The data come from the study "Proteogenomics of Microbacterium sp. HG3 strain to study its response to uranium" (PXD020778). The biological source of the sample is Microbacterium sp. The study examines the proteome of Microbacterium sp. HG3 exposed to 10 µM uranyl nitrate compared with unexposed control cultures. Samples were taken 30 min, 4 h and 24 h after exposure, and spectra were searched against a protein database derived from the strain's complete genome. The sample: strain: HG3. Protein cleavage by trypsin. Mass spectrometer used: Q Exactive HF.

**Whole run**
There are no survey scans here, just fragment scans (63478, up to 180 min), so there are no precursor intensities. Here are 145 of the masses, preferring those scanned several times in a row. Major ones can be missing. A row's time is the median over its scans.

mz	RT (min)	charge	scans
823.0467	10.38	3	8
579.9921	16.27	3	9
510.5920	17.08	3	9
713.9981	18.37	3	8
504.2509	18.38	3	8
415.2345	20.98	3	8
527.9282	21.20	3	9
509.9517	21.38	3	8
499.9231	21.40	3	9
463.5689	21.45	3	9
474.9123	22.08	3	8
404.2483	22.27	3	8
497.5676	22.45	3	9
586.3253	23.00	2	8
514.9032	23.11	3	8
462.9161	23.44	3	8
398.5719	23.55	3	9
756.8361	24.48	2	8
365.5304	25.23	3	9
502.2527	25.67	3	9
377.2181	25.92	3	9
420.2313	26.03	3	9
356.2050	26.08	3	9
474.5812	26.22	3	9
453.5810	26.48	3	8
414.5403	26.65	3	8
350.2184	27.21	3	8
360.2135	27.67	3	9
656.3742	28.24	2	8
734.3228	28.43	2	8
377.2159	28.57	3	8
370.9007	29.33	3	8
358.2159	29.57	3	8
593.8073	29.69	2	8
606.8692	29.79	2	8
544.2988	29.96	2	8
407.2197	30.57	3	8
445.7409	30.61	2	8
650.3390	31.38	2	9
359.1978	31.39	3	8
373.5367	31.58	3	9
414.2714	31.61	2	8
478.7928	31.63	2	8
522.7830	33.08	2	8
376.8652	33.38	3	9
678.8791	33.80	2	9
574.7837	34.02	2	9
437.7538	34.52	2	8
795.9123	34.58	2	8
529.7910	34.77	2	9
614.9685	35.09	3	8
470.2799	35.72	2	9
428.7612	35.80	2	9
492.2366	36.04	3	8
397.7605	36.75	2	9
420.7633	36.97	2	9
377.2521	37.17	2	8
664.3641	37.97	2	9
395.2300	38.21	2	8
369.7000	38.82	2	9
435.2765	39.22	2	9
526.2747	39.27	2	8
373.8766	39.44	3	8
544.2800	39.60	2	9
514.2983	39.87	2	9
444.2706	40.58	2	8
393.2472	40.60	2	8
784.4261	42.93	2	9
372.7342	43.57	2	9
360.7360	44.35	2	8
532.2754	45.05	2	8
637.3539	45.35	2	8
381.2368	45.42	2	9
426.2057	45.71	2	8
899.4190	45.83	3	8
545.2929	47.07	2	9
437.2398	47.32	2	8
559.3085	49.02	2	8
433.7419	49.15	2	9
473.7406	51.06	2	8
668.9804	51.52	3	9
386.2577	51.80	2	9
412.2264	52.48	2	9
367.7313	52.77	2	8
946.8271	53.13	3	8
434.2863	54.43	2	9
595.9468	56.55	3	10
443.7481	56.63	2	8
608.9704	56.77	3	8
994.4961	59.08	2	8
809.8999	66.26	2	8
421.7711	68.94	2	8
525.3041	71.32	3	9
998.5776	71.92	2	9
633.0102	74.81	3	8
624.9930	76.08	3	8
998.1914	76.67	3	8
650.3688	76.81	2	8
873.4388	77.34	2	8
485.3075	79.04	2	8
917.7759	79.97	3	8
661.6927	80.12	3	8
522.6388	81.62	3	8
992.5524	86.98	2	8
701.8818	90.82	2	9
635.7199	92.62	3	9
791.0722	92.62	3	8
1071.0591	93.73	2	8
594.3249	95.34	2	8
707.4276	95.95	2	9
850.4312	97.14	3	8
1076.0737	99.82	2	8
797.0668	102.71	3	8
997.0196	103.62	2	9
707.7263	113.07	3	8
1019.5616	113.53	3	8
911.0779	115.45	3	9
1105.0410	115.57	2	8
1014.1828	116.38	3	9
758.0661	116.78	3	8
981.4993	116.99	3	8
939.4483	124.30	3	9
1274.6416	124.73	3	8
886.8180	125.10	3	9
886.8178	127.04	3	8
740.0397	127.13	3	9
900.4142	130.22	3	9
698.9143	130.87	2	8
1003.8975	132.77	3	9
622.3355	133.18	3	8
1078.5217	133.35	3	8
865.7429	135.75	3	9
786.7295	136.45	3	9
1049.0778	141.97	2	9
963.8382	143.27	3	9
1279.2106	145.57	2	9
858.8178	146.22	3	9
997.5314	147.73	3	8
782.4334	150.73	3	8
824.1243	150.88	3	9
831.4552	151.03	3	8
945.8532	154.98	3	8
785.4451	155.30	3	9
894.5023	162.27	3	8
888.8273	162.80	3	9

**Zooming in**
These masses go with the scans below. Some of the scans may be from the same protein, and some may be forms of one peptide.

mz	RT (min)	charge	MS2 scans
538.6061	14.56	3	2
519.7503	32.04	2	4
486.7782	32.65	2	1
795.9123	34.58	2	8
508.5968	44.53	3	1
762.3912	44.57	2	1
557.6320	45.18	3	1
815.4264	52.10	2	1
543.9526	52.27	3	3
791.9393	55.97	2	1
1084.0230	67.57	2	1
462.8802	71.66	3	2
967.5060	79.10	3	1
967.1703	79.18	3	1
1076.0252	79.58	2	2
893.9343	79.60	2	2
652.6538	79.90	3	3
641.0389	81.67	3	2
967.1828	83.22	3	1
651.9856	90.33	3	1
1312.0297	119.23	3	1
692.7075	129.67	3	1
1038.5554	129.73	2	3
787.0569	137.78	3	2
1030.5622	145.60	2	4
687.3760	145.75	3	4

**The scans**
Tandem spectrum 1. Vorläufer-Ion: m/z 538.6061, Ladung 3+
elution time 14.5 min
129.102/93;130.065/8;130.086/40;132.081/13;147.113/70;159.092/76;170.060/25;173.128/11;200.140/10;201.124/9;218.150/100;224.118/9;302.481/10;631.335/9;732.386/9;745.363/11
Call: WSDRVTHTVQADAK, probability 90%
Ions assigned: 218.15 -> y2, 129.10 -> y1-H2O, 159.09 -> imm W, 147.11 -> y1, 130.09 -> y1-NH3, 745.36 -> b6, 200.14 -> y2-H2O, 631.34 -> y6, 201.12 -> y2-NH3, 732.39 -> y7

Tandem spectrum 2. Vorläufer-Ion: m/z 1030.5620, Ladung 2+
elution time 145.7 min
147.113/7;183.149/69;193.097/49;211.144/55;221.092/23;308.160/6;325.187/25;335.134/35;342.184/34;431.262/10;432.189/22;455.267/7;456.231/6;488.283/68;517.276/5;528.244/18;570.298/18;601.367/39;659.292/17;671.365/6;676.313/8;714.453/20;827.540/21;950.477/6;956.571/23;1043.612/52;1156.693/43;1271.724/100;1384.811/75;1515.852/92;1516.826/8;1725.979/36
Call: GYNPIMIDLSELLLGGGGIK, probability 99%
Ions assigned: 1271.72 -> y13, 1515.85 -> y15, 1384.81 -> y14, 183.15 -> internal-PI-CO, 488.28 -> y6, 211.14 -> internal-PI, 1043.61 -> y11, 193.10 -> a2, 1156.69 -> y12, 601.37 -> y7, 1725.98 -> y17, 335.13 -> b3, 342.18 -> internal-PIM, 325.19 -> internal-NPI, 956.57 -> y10, 221.09 -> b2, 432.19 -> b4, 827.54 -> y9, 714.45 -> y8, 528.24 -> b5-NH3, 570.30 -> internal-PIMID, 659.29 -> b6-NH3, 431.26 -> y5, 676.31 -> b6, 455.27 -> internal-PIMI, 147.11 -> y1, 456.23 -> internal-NPIM

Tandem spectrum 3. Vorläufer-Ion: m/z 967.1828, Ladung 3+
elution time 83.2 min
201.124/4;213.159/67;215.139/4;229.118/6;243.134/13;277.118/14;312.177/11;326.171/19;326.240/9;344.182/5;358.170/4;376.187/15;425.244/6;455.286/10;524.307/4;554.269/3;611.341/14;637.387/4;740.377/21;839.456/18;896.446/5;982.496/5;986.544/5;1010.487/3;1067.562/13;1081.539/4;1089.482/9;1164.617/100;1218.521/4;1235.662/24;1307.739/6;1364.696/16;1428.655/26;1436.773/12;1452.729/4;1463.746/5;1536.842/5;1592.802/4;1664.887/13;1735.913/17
Call: IVIETVNPGREVEVEAPVEVEWLHR, probability 99%
Ions assigned: 1164.62 -> y9, 213.16 -> b2, 1235.66 -> y10, 740.38 -> y5, 326.17 -> internal-PVE, 839.46 -> y6, 1735.91 -> b16, 1364.70 -> y11, 611.34 -> y4, 243.13 -> internal-IE, 1664.89 -> b15, 1067.56 -> y8, 1436.77 -> b13, 312.18 -> y2, 455.29 -> b4, 326.24 -> b3, 229.12 -> internal-EV, 1307.74 -> b12, 344.18 -> internal-IET, 201.12 -> internal-TV, 637.39 -> b6-H2O, 215.14 -> internal-IE-CO, 1592.80 -> y13

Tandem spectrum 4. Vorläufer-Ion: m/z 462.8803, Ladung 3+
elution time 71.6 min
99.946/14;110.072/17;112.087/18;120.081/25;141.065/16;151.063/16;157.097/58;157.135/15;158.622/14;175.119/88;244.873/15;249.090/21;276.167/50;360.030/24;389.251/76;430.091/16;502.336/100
Call: (ac)-C(cam)QSYGC(cam)SLLTR, probability 90%
Ions assigned: 502.34 -> y4, 175.12 -> y1, 389.25 -> y3, 276.17 -> y2, 112.09 -> imm R-NH3

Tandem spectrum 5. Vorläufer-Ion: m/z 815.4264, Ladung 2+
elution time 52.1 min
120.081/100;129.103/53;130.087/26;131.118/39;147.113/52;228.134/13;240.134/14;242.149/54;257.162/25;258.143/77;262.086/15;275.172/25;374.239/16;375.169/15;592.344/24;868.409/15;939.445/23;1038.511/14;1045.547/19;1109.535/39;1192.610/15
Call: M(ox)NLDHLQAVAFVQK, probability 99%
From: Triosephosphate isomerase (tpiA, A0AAJ5VDT3, Microbacterium maritypicum)
Ions assigned: 120.08 -> imm F, 258.14 -> y2-NH3, 242.15 -> internal-LQ, 129.10 -> y1-H2O, 147.11 -> y1, 1109.54 -> b10, 130.09 -> y1-NH3, 275.17 -> y2, 257.16 -> y2-H2O, 592.34 -> y5, 939.45 -> b8, 1045.55 -> b10-CH4SO, 374.24 -> y3, 375.17 -> b3, 262.09 -> b2, 1192.61 -> b11-CH4SO, 868.41 -> b7, 1038.51 -> b9, 228.13 -> internal-NL

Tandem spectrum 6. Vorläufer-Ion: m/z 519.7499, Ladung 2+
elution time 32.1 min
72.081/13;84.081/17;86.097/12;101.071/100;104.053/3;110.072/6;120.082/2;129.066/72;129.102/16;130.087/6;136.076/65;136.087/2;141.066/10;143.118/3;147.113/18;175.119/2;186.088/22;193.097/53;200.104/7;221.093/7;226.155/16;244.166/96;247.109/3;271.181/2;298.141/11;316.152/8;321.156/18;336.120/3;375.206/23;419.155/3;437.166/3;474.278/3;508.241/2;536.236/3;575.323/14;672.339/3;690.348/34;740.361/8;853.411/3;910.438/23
Call: GAGYDTVMPK, probability 99%
Ions assigned: 101.07 -> a2, 244.17 -> y2, 129.07 -> b2, 136.08 -> imm Y, 193.10 -> internal-GY-CO, 690.35 -> y6, 375.21 -> y3, 910.44 -> y8, 186.09 -> b3, 147.11 -> y1, 84.08 -> imm K-NH3, 129.10 -> y1-H2O, 226.16 -> y2-H2O, 575.32 -> y5, 72.08 -> imm V, 298.14 -> internal-DTV-H2O, 316.15 -> internal-DTV, 221.09 -> internal-GY, 130.09 -> y1-NH3, 336.12 -> internal-GYD, 474.28 -> y4, 672.34 -> y6-H2O, 104.05 -> imm M, 853.41 -> y7, 437.17 -> internal-GYDT

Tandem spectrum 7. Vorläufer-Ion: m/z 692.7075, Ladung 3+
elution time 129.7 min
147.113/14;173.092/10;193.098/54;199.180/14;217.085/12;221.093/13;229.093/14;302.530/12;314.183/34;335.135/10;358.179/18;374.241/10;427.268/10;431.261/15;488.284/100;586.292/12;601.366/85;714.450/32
Relative to scan 2, this peptide measures about 15.99 Da heavier. Recurring here: scan 2's b2, b3, y1, y5, y6, y7 and y8.
Call: GYNPIM(ox)IDLSELLLGGGGIK, probability 90%
Ions assigned: 488.28 -> y6, 601.37 -> y7, 193.10 -> a2, 714.45 -> y8, 358.18 -> internal-PIM(ox), 431.26 -> y5, 229.09 -> internal-GGGG, 147.11 -> y1, 221.09 -> b2, 586.29 -> internal-PIM(ox)ID, 335.14 -> b3, 374.24 -> y4

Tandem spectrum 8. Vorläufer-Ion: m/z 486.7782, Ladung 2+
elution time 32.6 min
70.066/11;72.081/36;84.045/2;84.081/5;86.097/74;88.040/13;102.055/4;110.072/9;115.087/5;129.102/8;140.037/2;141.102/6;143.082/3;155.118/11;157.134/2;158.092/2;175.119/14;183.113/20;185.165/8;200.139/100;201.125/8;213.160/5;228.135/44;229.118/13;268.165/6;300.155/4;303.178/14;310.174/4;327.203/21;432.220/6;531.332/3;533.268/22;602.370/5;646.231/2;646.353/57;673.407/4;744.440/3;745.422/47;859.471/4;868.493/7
Call: NLVLTEGAR, probability 99%
From: Fe-S cluster assembly protein SufD (sufD, A0AAJ6AR92, Microbacterium maritypicum)
Ions assigned: 200.14 -> a2, 86.10 -> imm L/I, 646.35 -> y6, 745.42 -> y7, 228.14 -> b2, 72.08 -> imm V, 533.27 -> y5, 327.20 -> b3, 303.18 -> y3, 175.12 -> y1, 185.17 -> internal-LV-CO, 432.22 -> y4, 213.16 -> internal-LV, 102.06 -> imm E, 310.17 -> b3-NH3, 84.05 -> imm E-H2O, 158.09 -> y1-NH3

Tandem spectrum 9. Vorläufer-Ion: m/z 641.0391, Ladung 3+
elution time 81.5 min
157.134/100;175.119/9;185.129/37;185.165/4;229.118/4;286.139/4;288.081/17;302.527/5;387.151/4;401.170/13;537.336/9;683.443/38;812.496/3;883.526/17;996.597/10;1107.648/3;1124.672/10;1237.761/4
Call: AIVDGDLIQLAEPPTLKK, probability 90%
Ions assigned: 157.13 -> a2, 683.44 -> y6, 185.13 -> b2, 883.53 -> y8, 288.08 -> internal-DGD, 401.17 -> internal-DGDL, 996.60 -> y9, 1124.67 -> y10, 537.34 -> internal-PPTLK, 286.14 -> internal-GDL, 387.15 -> internal-VDGD, 1237.76 -> y11, 229.12 -> internal-DL, 812.50 -> y7, 1107.65 -> y10-NH3

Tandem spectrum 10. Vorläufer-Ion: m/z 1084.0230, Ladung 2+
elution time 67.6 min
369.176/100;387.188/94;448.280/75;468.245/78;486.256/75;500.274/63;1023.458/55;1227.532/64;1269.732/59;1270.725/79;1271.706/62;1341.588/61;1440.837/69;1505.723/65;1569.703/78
Call: VDVTALNLNGM(ox)DC(cam)GAATSTLK, probability 90%
Ions assigned: 387.19 -> internal-DVTA, 468.25 -> b5-H2O, 486.26 -> b5, 448.28 -> y4, 1227.53 -> y12, 1341.59 -> y13, 1023.46 -> y10

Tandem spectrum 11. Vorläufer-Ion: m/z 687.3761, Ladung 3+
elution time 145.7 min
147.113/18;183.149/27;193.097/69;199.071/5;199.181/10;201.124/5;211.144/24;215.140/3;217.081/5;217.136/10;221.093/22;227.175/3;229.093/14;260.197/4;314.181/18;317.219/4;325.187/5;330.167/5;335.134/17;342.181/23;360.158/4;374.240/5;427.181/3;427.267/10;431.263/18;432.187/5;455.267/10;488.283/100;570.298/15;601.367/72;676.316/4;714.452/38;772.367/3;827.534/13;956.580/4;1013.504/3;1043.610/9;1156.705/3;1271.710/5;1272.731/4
Same neutral mass as scan 2, in a different charge state and at about the same time. The peaks in common include that scan's y6, y7, y8, y9, y10, y11, y12 and y13.
Call: GYNPIMIDLSELLLGGGGIK, probability 99%
Ions assigned: 488.28 -> y6, 601.37 -> y7, 193.10 -> a2, 714.45 -> y8, 183.15 -> internal-PI-CO, 211.14 -> internal-PI, 221.09 -> b2, 147.11 -> y1, 431.26 -> y5, 335.13 -> b3, 570.30 -> internal-PIMID, 229.09 -> internal-GGGG, 827.53 -> y9, 199.18 -> internal-LL-CO, 455.27 -> internal-PIMI, 1043.61 -> y11, 217.08 -> internal-SE, 325.19 -> internal-NPI, 330.17 -> internal-LSE, 199.07 -> internal-SE-H2O, 432.19 -> b4, 201.12 -> internal-LS, 374.24 -> y4, 1271.71 -> y13, 956.58 -> y10, 317.22 -> y3, 676.32 -> b6, 260.20 -> y2, 360.16 -> internal-MID, 772.37 -> b7-NH3, 1156.71 -> y12, 227.18 -> internal-LL

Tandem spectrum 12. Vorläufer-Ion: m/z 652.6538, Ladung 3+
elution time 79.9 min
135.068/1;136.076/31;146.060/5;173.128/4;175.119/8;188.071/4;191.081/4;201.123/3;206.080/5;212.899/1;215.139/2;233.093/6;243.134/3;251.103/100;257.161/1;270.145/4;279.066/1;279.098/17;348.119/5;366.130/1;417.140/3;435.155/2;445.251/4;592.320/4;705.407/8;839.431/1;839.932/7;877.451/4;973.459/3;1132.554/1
Call: DYSSLEIDRGDLFGNVR, probability 90%
Ions assigned: 251.10 -> a2, 136.08 -> imm Y, 279.10 -> b2, 705.41 -> y6, 175.12 -> y1, 348.12 -> b3-H2O, 445.25 -> y4, 592.32 -> y5, 877.45 -> y8, 173.13 -> internal-SL-CO, 243.13 -> internal-LE, 201.12 -> internal-SL, 435.16 -> b4-H2O, 215.14 -> internal-LE-CO, 366.13 -> b3, 839.43 -> y15^2, 257.16 -> y2-NH3

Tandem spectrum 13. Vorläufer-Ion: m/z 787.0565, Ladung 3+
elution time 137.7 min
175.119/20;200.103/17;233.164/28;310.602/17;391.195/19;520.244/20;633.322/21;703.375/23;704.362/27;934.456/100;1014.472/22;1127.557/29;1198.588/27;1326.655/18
Call: FIDSWHDLLAQVTEALESQ(deam)R, probability 98%
Ions assigned: 934.46 -> y8, 1127.56 -> b9, 233.16 -> a2, 704.36 -> y6, 1198.59 -> b10, 1014.47 -> b8, 633.32 -> y5, 175.12 -> y1, 520.24 -> y4, 391.20 -> y3, 1326.66 -> b11, 200.10 -> internal-AQ

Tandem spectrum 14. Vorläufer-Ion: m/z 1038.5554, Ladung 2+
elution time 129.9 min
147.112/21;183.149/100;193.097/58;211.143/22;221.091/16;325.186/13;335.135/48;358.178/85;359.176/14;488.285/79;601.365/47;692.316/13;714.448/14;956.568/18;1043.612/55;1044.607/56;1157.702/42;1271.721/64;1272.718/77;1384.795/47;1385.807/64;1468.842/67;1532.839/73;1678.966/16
The same neutral mass as scan 7, in a different charge state and at about the same time. The peaks in common include scan 7's b2, b3, y1, y6, y7 and y8.
Call: GYNPIM(ox)IDLSELLLGGGGIK, probability 99%
Ions assigned: 183.15 -> internal-PI-CO, 358.18 -> internal-PIM(ox), 488.29 -> y6, 1272.72 -> y13+i, 1385.81 -> y14+i, 1271.72 -> y13, 193.10 -> a2, 1044.61 -> y11+i, 1043.61 -> y11, 335.14 -> b3, 1384.80 -> y14, 601.37 -> y7, 211.14 -> internal-PI, 147.11 -> y1, 956.57 -> y10, 221.09 -> b2, 714.45 -> y8, 692.32 -> b6, 325.19 -> internal-NPI

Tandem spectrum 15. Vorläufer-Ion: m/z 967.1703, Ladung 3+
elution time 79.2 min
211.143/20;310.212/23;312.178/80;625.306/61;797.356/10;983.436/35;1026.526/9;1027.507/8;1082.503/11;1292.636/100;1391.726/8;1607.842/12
Call: KLQDLTVEEHTLTVPLVWGDPTDHR, probability 90%
Ions assigned: 1292.64 -> y11, 312.18 -> y2, 625.31 -> y5, 983.44 -> y8, 310.21 -> internal-VPL, 211.14 -> internal-PL, 1082.50 -> y9, 797.36 -> y7, 1391.73 -> y12

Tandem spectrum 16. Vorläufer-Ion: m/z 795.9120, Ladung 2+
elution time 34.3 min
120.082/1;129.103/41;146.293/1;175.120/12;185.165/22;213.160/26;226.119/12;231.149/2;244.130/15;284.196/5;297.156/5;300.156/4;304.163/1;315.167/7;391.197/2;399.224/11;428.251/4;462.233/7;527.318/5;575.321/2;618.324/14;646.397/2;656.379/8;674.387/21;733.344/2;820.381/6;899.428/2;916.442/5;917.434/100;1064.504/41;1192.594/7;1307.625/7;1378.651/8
Call: HQRHDSRVEASLR, probability 35% / VLADKFPSDTNVQR with an M+1 precursor, probability 30%
From: Sulfate permease (PWF71_12310, A0AAJ5V9R0, Microbacterium maritypicum), if the peptide is right
Ions assigned, assuming the first: 917.43 -> b7, 674.39 -> y6, 175.12 -> y1, 656.38 -> y6-H2O, 300.16 -> internal-VEA, 575.32 -> y5, 899.43 -> b7-H2O

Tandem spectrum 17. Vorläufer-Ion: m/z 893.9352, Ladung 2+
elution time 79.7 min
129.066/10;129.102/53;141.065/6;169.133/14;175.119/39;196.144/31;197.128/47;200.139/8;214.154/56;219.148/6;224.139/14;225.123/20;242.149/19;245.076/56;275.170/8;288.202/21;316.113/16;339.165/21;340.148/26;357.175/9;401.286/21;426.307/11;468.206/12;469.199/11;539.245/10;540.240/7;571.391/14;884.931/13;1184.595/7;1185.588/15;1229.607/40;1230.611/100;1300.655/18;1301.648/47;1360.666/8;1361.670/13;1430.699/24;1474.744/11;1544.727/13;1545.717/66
Call: GADEIARAQADGRWDR, probability 85%
From: OmdA domain containing protein (RSA3_09530, A0A147F7D3, Microbacterium testaceum)
Ions assigned: 1230.61 -> y10, 1301.65 -> y11, 175.12 -> y1, 316.11 -> internal-ADE, 884.93 -> precursor-H2O^2, 468.21 -> b5-H2O, 129.07 -> b2, 539.25 -> b6-H2O

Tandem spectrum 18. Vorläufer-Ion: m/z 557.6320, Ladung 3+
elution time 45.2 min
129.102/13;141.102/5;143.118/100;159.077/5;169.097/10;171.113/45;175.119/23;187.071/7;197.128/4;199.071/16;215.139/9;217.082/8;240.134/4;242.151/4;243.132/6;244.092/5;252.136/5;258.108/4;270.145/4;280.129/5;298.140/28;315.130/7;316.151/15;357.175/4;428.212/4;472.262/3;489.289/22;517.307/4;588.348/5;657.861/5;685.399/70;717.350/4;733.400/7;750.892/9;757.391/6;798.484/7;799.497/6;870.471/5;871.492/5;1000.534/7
Call: AVADAGADIIAVDGTRR, probability 90%
Ions assigned: 143.12 -> a2, 171.11 -> b2, 175.12 -> y1, 489.29 -> y4, 750.89 -> y15^2, 187.07 -> internal-AD, 315.13 -> internal-ADAG, 757.39 -> y7-NH3, 657.86 -> y13^2, 159.08 -> internal-GT, 870.47 -> y8-NH3, 244.09 -> internal-DAG, 242.15 -> b3, 258.11 -> internal-ADA, 357.18 -> b4, 428.21 -> b5, 472.26 -> y4-NH3
Likely also present: ESVLPAAVTAR, charge 2, m/z 557.32; its peaks: 217.08 -> b2, 316.15 -> b3, 517.31 -> y5, 588.35 -> y6, 685.40 -> y7, 798.48 -> y8

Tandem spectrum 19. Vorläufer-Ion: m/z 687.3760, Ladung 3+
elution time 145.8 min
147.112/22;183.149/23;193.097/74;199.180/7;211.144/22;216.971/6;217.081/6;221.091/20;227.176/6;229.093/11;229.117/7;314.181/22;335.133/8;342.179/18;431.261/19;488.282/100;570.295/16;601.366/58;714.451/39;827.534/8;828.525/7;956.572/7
The same precursor as scan 11 and at about the same time. The peaks in common include scan 11's b3, y1, y5, y6, y7, y8, y9 and y10.
Call: GYNPIMIDLSELLLGGGGIK, probability 90%
Ions assigned: 488.28 -> y6, 193.10 -> a2, 601.37 -> y7, 714.45 -> y8, 183.15 -> internal-PI-CO, 147.11 -> y1, 211.14 -> internal-PI, 221.09 -> b2, 431.26 -> y5, 570.30 -> internal-PIMID, 229.09 -> internal-GGGG, 335.13 -> b3, 827.53 -> y9, 229.12 -> internal-ID, 199.18 -> internal-LL-CO, 956.57 -> y10, 217.08 -> internal-SE, 227.18 -> internal-LL

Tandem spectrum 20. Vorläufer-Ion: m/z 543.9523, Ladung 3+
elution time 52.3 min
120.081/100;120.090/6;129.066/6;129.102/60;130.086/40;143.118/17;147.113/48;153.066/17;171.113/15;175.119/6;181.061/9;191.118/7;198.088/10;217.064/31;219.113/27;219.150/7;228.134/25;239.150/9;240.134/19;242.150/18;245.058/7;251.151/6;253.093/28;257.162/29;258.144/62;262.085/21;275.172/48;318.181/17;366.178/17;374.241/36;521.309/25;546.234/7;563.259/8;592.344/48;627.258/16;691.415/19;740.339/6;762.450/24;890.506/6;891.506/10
The same neutral mass as scan 5, at another charge and at about the same time. The peaks in common include that scan's b2, y1, y2, y3 and y5.
Call: M(ox)NLDHLQAVAFVQK, probability 99%
From: Triosephosphate isomerase (tpiA, A0AAJ5VDT3, Microbacterium maritypicum)
Ions assigned: 120.08 -> imm F, 258.14 -> y2-NH3, 129.10 -> y1-H2O, 592.34 -> y5, 275.17 -> y2, 147.11 -> y1, 130.09 -> y1-NH3, 374.24 -> y3, 257.16 -> y2-H2O, 253.09 -> internal-DH, 219.11 -> internal-AF, 228.13 -> internal-NL, 521.31 -> y4, 762.45 -> y7, 262.09 -> b2, 691.42 -> y6, 242.15 -> internal-LQ, 318.18 -> internal-VAF, 143.12 -> internal-AV-CO, 366.18 -> internal-LDH, 627.26 -> b5, 171.11 -> internal-AV, 198.09 -> b2-CH4SO, 563.26 -> b5-CH4SO, 245.06 -> b2-NH3, 191.12 -> internal-AF-CO, 251.15 -> internal-HL, 890.51 -> y8, 740.34 -> b6

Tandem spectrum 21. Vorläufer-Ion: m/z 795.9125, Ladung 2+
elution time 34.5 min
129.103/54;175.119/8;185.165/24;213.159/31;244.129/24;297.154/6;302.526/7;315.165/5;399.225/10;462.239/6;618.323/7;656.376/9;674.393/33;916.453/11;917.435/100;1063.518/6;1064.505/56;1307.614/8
Call: VLADKFPSDTNVQR with an M+1 precursor, probability 85%
Ions assigned: 674.39 -> b6, 213.16 -> b2, 185.17 -> a2, 916.45 -> y8, 399.23 -> b4, 656.38 -> b6-H2O, 175.12 -> y1, 1063.52 -> y9, 462.24 -> internal-ADKF, 315.17 -> internal-ADK

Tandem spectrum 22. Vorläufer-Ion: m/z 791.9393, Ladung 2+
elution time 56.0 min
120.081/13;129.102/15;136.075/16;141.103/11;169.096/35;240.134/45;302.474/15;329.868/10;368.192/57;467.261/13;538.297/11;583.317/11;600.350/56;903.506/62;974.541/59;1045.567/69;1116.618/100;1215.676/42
Call: PAAQVAAAGFVPVQTR, probability 99%
From: Fe-S cluster assembly protein SufD (sufD, A0AAJ6AR92, Microbacterium maritypicum)
Ions assigned: 1116.62 -> y11, 1045.57 -> y10, 903.51 -> y8, 974.54 -> y9, 368.19 -> b4, 600.35 -> y5, 240.13 -> b3, 1215.68 -> y12, 169.10 -> b2, 467.26 -> b5, 120.08 -> imm F, 141.10 -> a2, 538.30 -> b6, 583.32 -> y5-NH3

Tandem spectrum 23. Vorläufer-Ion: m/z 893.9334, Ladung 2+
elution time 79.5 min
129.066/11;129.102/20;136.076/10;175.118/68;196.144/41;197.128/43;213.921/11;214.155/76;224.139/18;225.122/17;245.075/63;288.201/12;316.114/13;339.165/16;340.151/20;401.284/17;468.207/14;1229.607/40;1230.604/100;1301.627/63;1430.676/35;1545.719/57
Same precursor as scan 17 and at about the same time. The peaks in common include scan 17's b2, y1, y10 and y11.
Call: GADEIARAQADGRWDR, probability 90%
From: OmdA domain containing protein (RSA3_09530, A0A147F7D3, Microbacterium testaceum)
Ions assigned: 1230.60 -> y10, 175.12 -> y1, 1301.63 -> y11, 468.21 -> b5-H2O, 316.11 -> internal-ADE, 129.07 -> b2

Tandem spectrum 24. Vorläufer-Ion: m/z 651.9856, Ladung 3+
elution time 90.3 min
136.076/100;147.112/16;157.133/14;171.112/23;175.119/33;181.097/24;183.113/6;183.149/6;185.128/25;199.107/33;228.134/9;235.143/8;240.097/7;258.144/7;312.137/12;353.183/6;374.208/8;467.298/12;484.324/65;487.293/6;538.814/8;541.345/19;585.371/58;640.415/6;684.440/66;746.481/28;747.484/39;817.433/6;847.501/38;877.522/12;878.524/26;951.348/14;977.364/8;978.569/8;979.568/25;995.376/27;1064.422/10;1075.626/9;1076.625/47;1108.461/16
Call: LALPTESDNLYVTPLVR, carrying an iron(III) ion in place of three protons (+52.911 Da) at an undetermined site, probability 40%
Ions assigned: 136.08 -> imm Y, 684.44 -> y6, 484.32 -> y4, 585.37 -> y5, 847.50 -> y7, 175.12 -> y1, 199.11 -> internal-PT, 185.13 -> b2, 181.10 -> internal-PT-H2O, 171.11 -> internal-PT-CO, 157.13 -> a2, 467.30 -> y4-NH3, 228.13 -> internal-NL

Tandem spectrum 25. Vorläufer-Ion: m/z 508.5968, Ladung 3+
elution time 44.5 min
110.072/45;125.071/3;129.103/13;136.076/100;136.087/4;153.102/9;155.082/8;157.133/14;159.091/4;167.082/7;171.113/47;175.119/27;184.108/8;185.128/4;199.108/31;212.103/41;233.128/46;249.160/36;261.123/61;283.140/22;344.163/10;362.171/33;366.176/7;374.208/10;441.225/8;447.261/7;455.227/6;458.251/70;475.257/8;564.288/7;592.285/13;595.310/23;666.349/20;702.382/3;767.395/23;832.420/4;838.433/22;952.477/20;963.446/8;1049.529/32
Call: TPYIPNATAHPWR, probability 99%
Ions assigned: 136.08 -> imm Y, 458.25 -> y3, 261.12 -> internal-PY, 171.11 -> a2, 233.13 -> internal-PY-CO, 110.07 -> imm H, 212.10 -> internal-PN, 362.17 -> b3, 1049.53 -> y9, 199.11 -> b2, 175.12 -> y1, 767.40 -> y6, 595.31 -> y4, 838.43 -> y7, 283.14 -> internal-PNA, 952.48 -> y8, 666.35 -> y5, 592.29 -> internal-PNATAH, 344.16 -> b3-H2O, 374.21 -> internal-PYI, 441.23 -> y3-NH3, 184.11 -> internal-PN-CO, 475.26 -> b4, 447.26 -> a4, 455.23 -> internal-PNATA, 159.09 -> imm W

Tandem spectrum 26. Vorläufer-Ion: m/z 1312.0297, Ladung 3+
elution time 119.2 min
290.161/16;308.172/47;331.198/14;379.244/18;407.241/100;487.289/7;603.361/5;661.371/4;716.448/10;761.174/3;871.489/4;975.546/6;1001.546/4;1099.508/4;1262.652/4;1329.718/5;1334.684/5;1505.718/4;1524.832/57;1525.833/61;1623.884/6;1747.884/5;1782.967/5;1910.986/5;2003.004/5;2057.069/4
Call: HGLVPVIC(cam)VGETAGDLEKFGASAVPVSQLEAALEGVSPK with an M+2 precursor, probability 90%
From: Triosephosphate isomerase (tpiA, A0AAJ5VDT3, Microbacterium maritypicum)
Ions assigned: 407.24 -> b4, 1525.83 -> y15+i, 1524.83 -> y15, 308.17 -> b3, 379.24 -> a4, 290.16 -> b3-H2O, 331.20 -> y3, 716.45 -> b7, 487.29 -> y5, 975.55 -> b9, 1623.88 -> y16, 603.36 -> b6, 1747.88 -> b17, 2057.07 -> y21, 1262.65 -> b12, 871.49 -> y9

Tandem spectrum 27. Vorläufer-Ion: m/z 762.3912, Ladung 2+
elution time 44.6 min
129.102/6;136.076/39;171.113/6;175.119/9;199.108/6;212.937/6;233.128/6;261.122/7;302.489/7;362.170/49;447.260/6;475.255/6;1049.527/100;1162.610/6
Same neutral mass as scan 25, in a different charge state and at about the same time. Recurring here: scan 25's b2, b3, b4, y1 and y9.
Call: TPYIPNATAHPWR, probability 90%
Ions assigned: 1049.53 -> y9, 362.17 -> b3, 136.08 -> imm Y, 175.12 -> y1, 261.12 -> internal-PY, 475.26 -> b4, 171.11 -> a2, 233.13 -> internal-PY-CO, 1162.61 -> y10, 199.11 -> b2, 447.26 -> a4

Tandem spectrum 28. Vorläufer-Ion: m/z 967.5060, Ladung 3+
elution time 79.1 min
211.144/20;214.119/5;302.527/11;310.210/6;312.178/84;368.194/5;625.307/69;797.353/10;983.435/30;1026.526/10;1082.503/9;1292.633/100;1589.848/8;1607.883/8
Call: KLQDLTVEEHTLTVPLVWGDPTDHR with an M+1 precursor, probability 90%
Ions assigned: 1292.63 -> y11, 312.18 -> y2, 625.31 -> y5, 983.44 -> y8, 211.14 -> internal-PL, 797.35 -> y7, 1082.50 -> y9, 1589.85 -> b14-H2O, 1607.88 -> b14, 310.21 -> internal-VPL

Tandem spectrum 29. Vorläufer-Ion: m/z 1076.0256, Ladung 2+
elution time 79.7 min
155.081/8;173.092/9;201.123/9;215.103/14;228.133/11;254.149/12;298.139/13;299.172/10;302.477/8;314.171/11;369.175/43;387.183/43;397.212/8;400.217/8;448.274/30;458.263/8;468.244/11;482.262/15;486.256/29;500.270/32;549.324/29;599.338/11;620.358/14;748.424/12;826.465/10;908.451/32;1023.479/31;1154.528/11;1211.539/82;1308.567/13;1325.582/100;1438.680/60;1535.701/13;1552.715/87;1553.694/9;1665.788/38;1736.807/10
Relative to scan 10, this peptide measures about 15.99 Da lighter. The peaks in common include scan 10's b5, y4 and y10. Shifted by that mass: that scan's y12 to 1211.54, y13 to 1325.58.
Call: VDVTALNLNGMDC(cam)GAATSTLK, probability 99%
Ions assigned: 1325.58 -> y13, 1552.72 -> y15, 1211.54 -> y12, 1438.68 -> y14, 1665.79 -> y16, 908.45 -> y9, 1023.48 -> y10, 448.27 -> y4, 486.26 -> b5, 549.32 -> y5, 620.36 -> y6, 215.10 -> b2, 1535.70 -> y15-NH3, 1308.57 -> y13-NH3, 748.42 -> y8, 468.24 -> b5-H2O, 1154.53 -> y11, 599.34 -> b6, 228.13 -> internal-LN, 314.17 -> b3, 299.17 -> internal-ALN, 826.47 -> b8, 1736.81 -> y17, 201.12 -> internal-VT, 173.09 -> internal-TA, 155.08 -> internal-TA-H2O, 400.22 -> internal-TALN, 458.26 -> a5, 397.21 -> b4-H2O

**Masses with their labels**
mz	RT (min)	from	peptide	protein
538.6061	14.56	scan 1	WSDRVTHTVQADAK	-
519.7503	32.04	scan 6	GAGYDTVMPK	-
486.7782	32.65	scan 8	NLVLTEGAR	sufD
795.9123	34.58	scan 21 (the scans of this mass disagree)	VLADKFPSDTNVQR with an M+1 precursor	-
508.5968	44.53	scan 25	TPYIPNATAHPWR	-
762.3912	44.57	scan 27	TPYIPNATAHPWR	-
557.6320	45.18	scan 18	AVADAGADIIAVDGTRR	-
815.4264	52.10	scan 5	M(ox)NLDHLQAVAFVQK	tpiA
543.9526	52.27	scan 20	M(ox)NLDHLQAVAFVQK	tpiA
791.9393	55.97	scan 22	PAAQVAAAGFVPVQTR	sufD
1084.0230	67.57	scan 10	VDVTALNLNGM(ox)DC(cam)GAATSTLK	-
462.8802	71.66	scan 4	(ac)-C(cam)QSYGC(cam)SLLTR	-
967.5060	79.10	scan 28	KLQDLTVEEHTLTVPLVWGDPTDHR with an M+1 precursor	-
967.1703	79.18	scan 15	KLQDLTVEEHTLTVPLVWGDPTDHR	-
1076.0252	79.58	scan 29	VDVTALNLNGMDC(cam)GAATSTLK	-
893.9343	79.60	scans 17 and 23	GADEIARAQADGRWDR	OmdA domain containing protein (A0A147F7D3)
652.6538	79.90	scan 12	DYSSLEIDRGDLFGNVR	-
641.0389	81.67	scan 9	AIVDGDLIQLAEPPTLKK	-
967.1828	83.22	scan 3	IVIETVNPGREVEVEAPVEVEWLHR	-
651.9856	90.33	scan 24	LALPTESDNLYVTPLVR + an iron(III) ion in place of three protons (+52.911 Da) (site open) (only a guess)	-
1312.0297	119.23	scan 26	HGLVPVIC(cam)VGETAGDLEKFGASAVPVSQLEAALEGVSPK with an M+2 precursor	tpiA
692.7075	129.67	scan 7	GYNPIM(ox)IDLSELLLGGGGIK	-
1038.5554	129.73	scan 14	GYNPIM(ox)IDLSELLLGGGGIK	-
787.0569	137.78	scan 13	FIDSWHDLLAQVTEALESQ(deam)R	-
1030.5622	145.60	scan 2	GYNPIMIDLSELLLGGGGIK	-
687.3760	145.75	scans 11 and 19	GYNPIMIDLSELLLGGGGIK	-

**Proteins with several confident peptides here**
- Scans 5, 20 and 26: 2 peptides of Triosephosphate isomerase (tpiA, A0AAJ5VDT3, Microbacterium maritypicum). These scans cover residues 16-29 and 129-167 of its 263 residues.
- Scans 8 and 22: 2 peptides of Fe-S cluster assembly protein SufD (sufD, A0AAJ6AR92, Microbacterium maritypicum). These scans cover residues 24-39 and 315-323 of its 405 residues.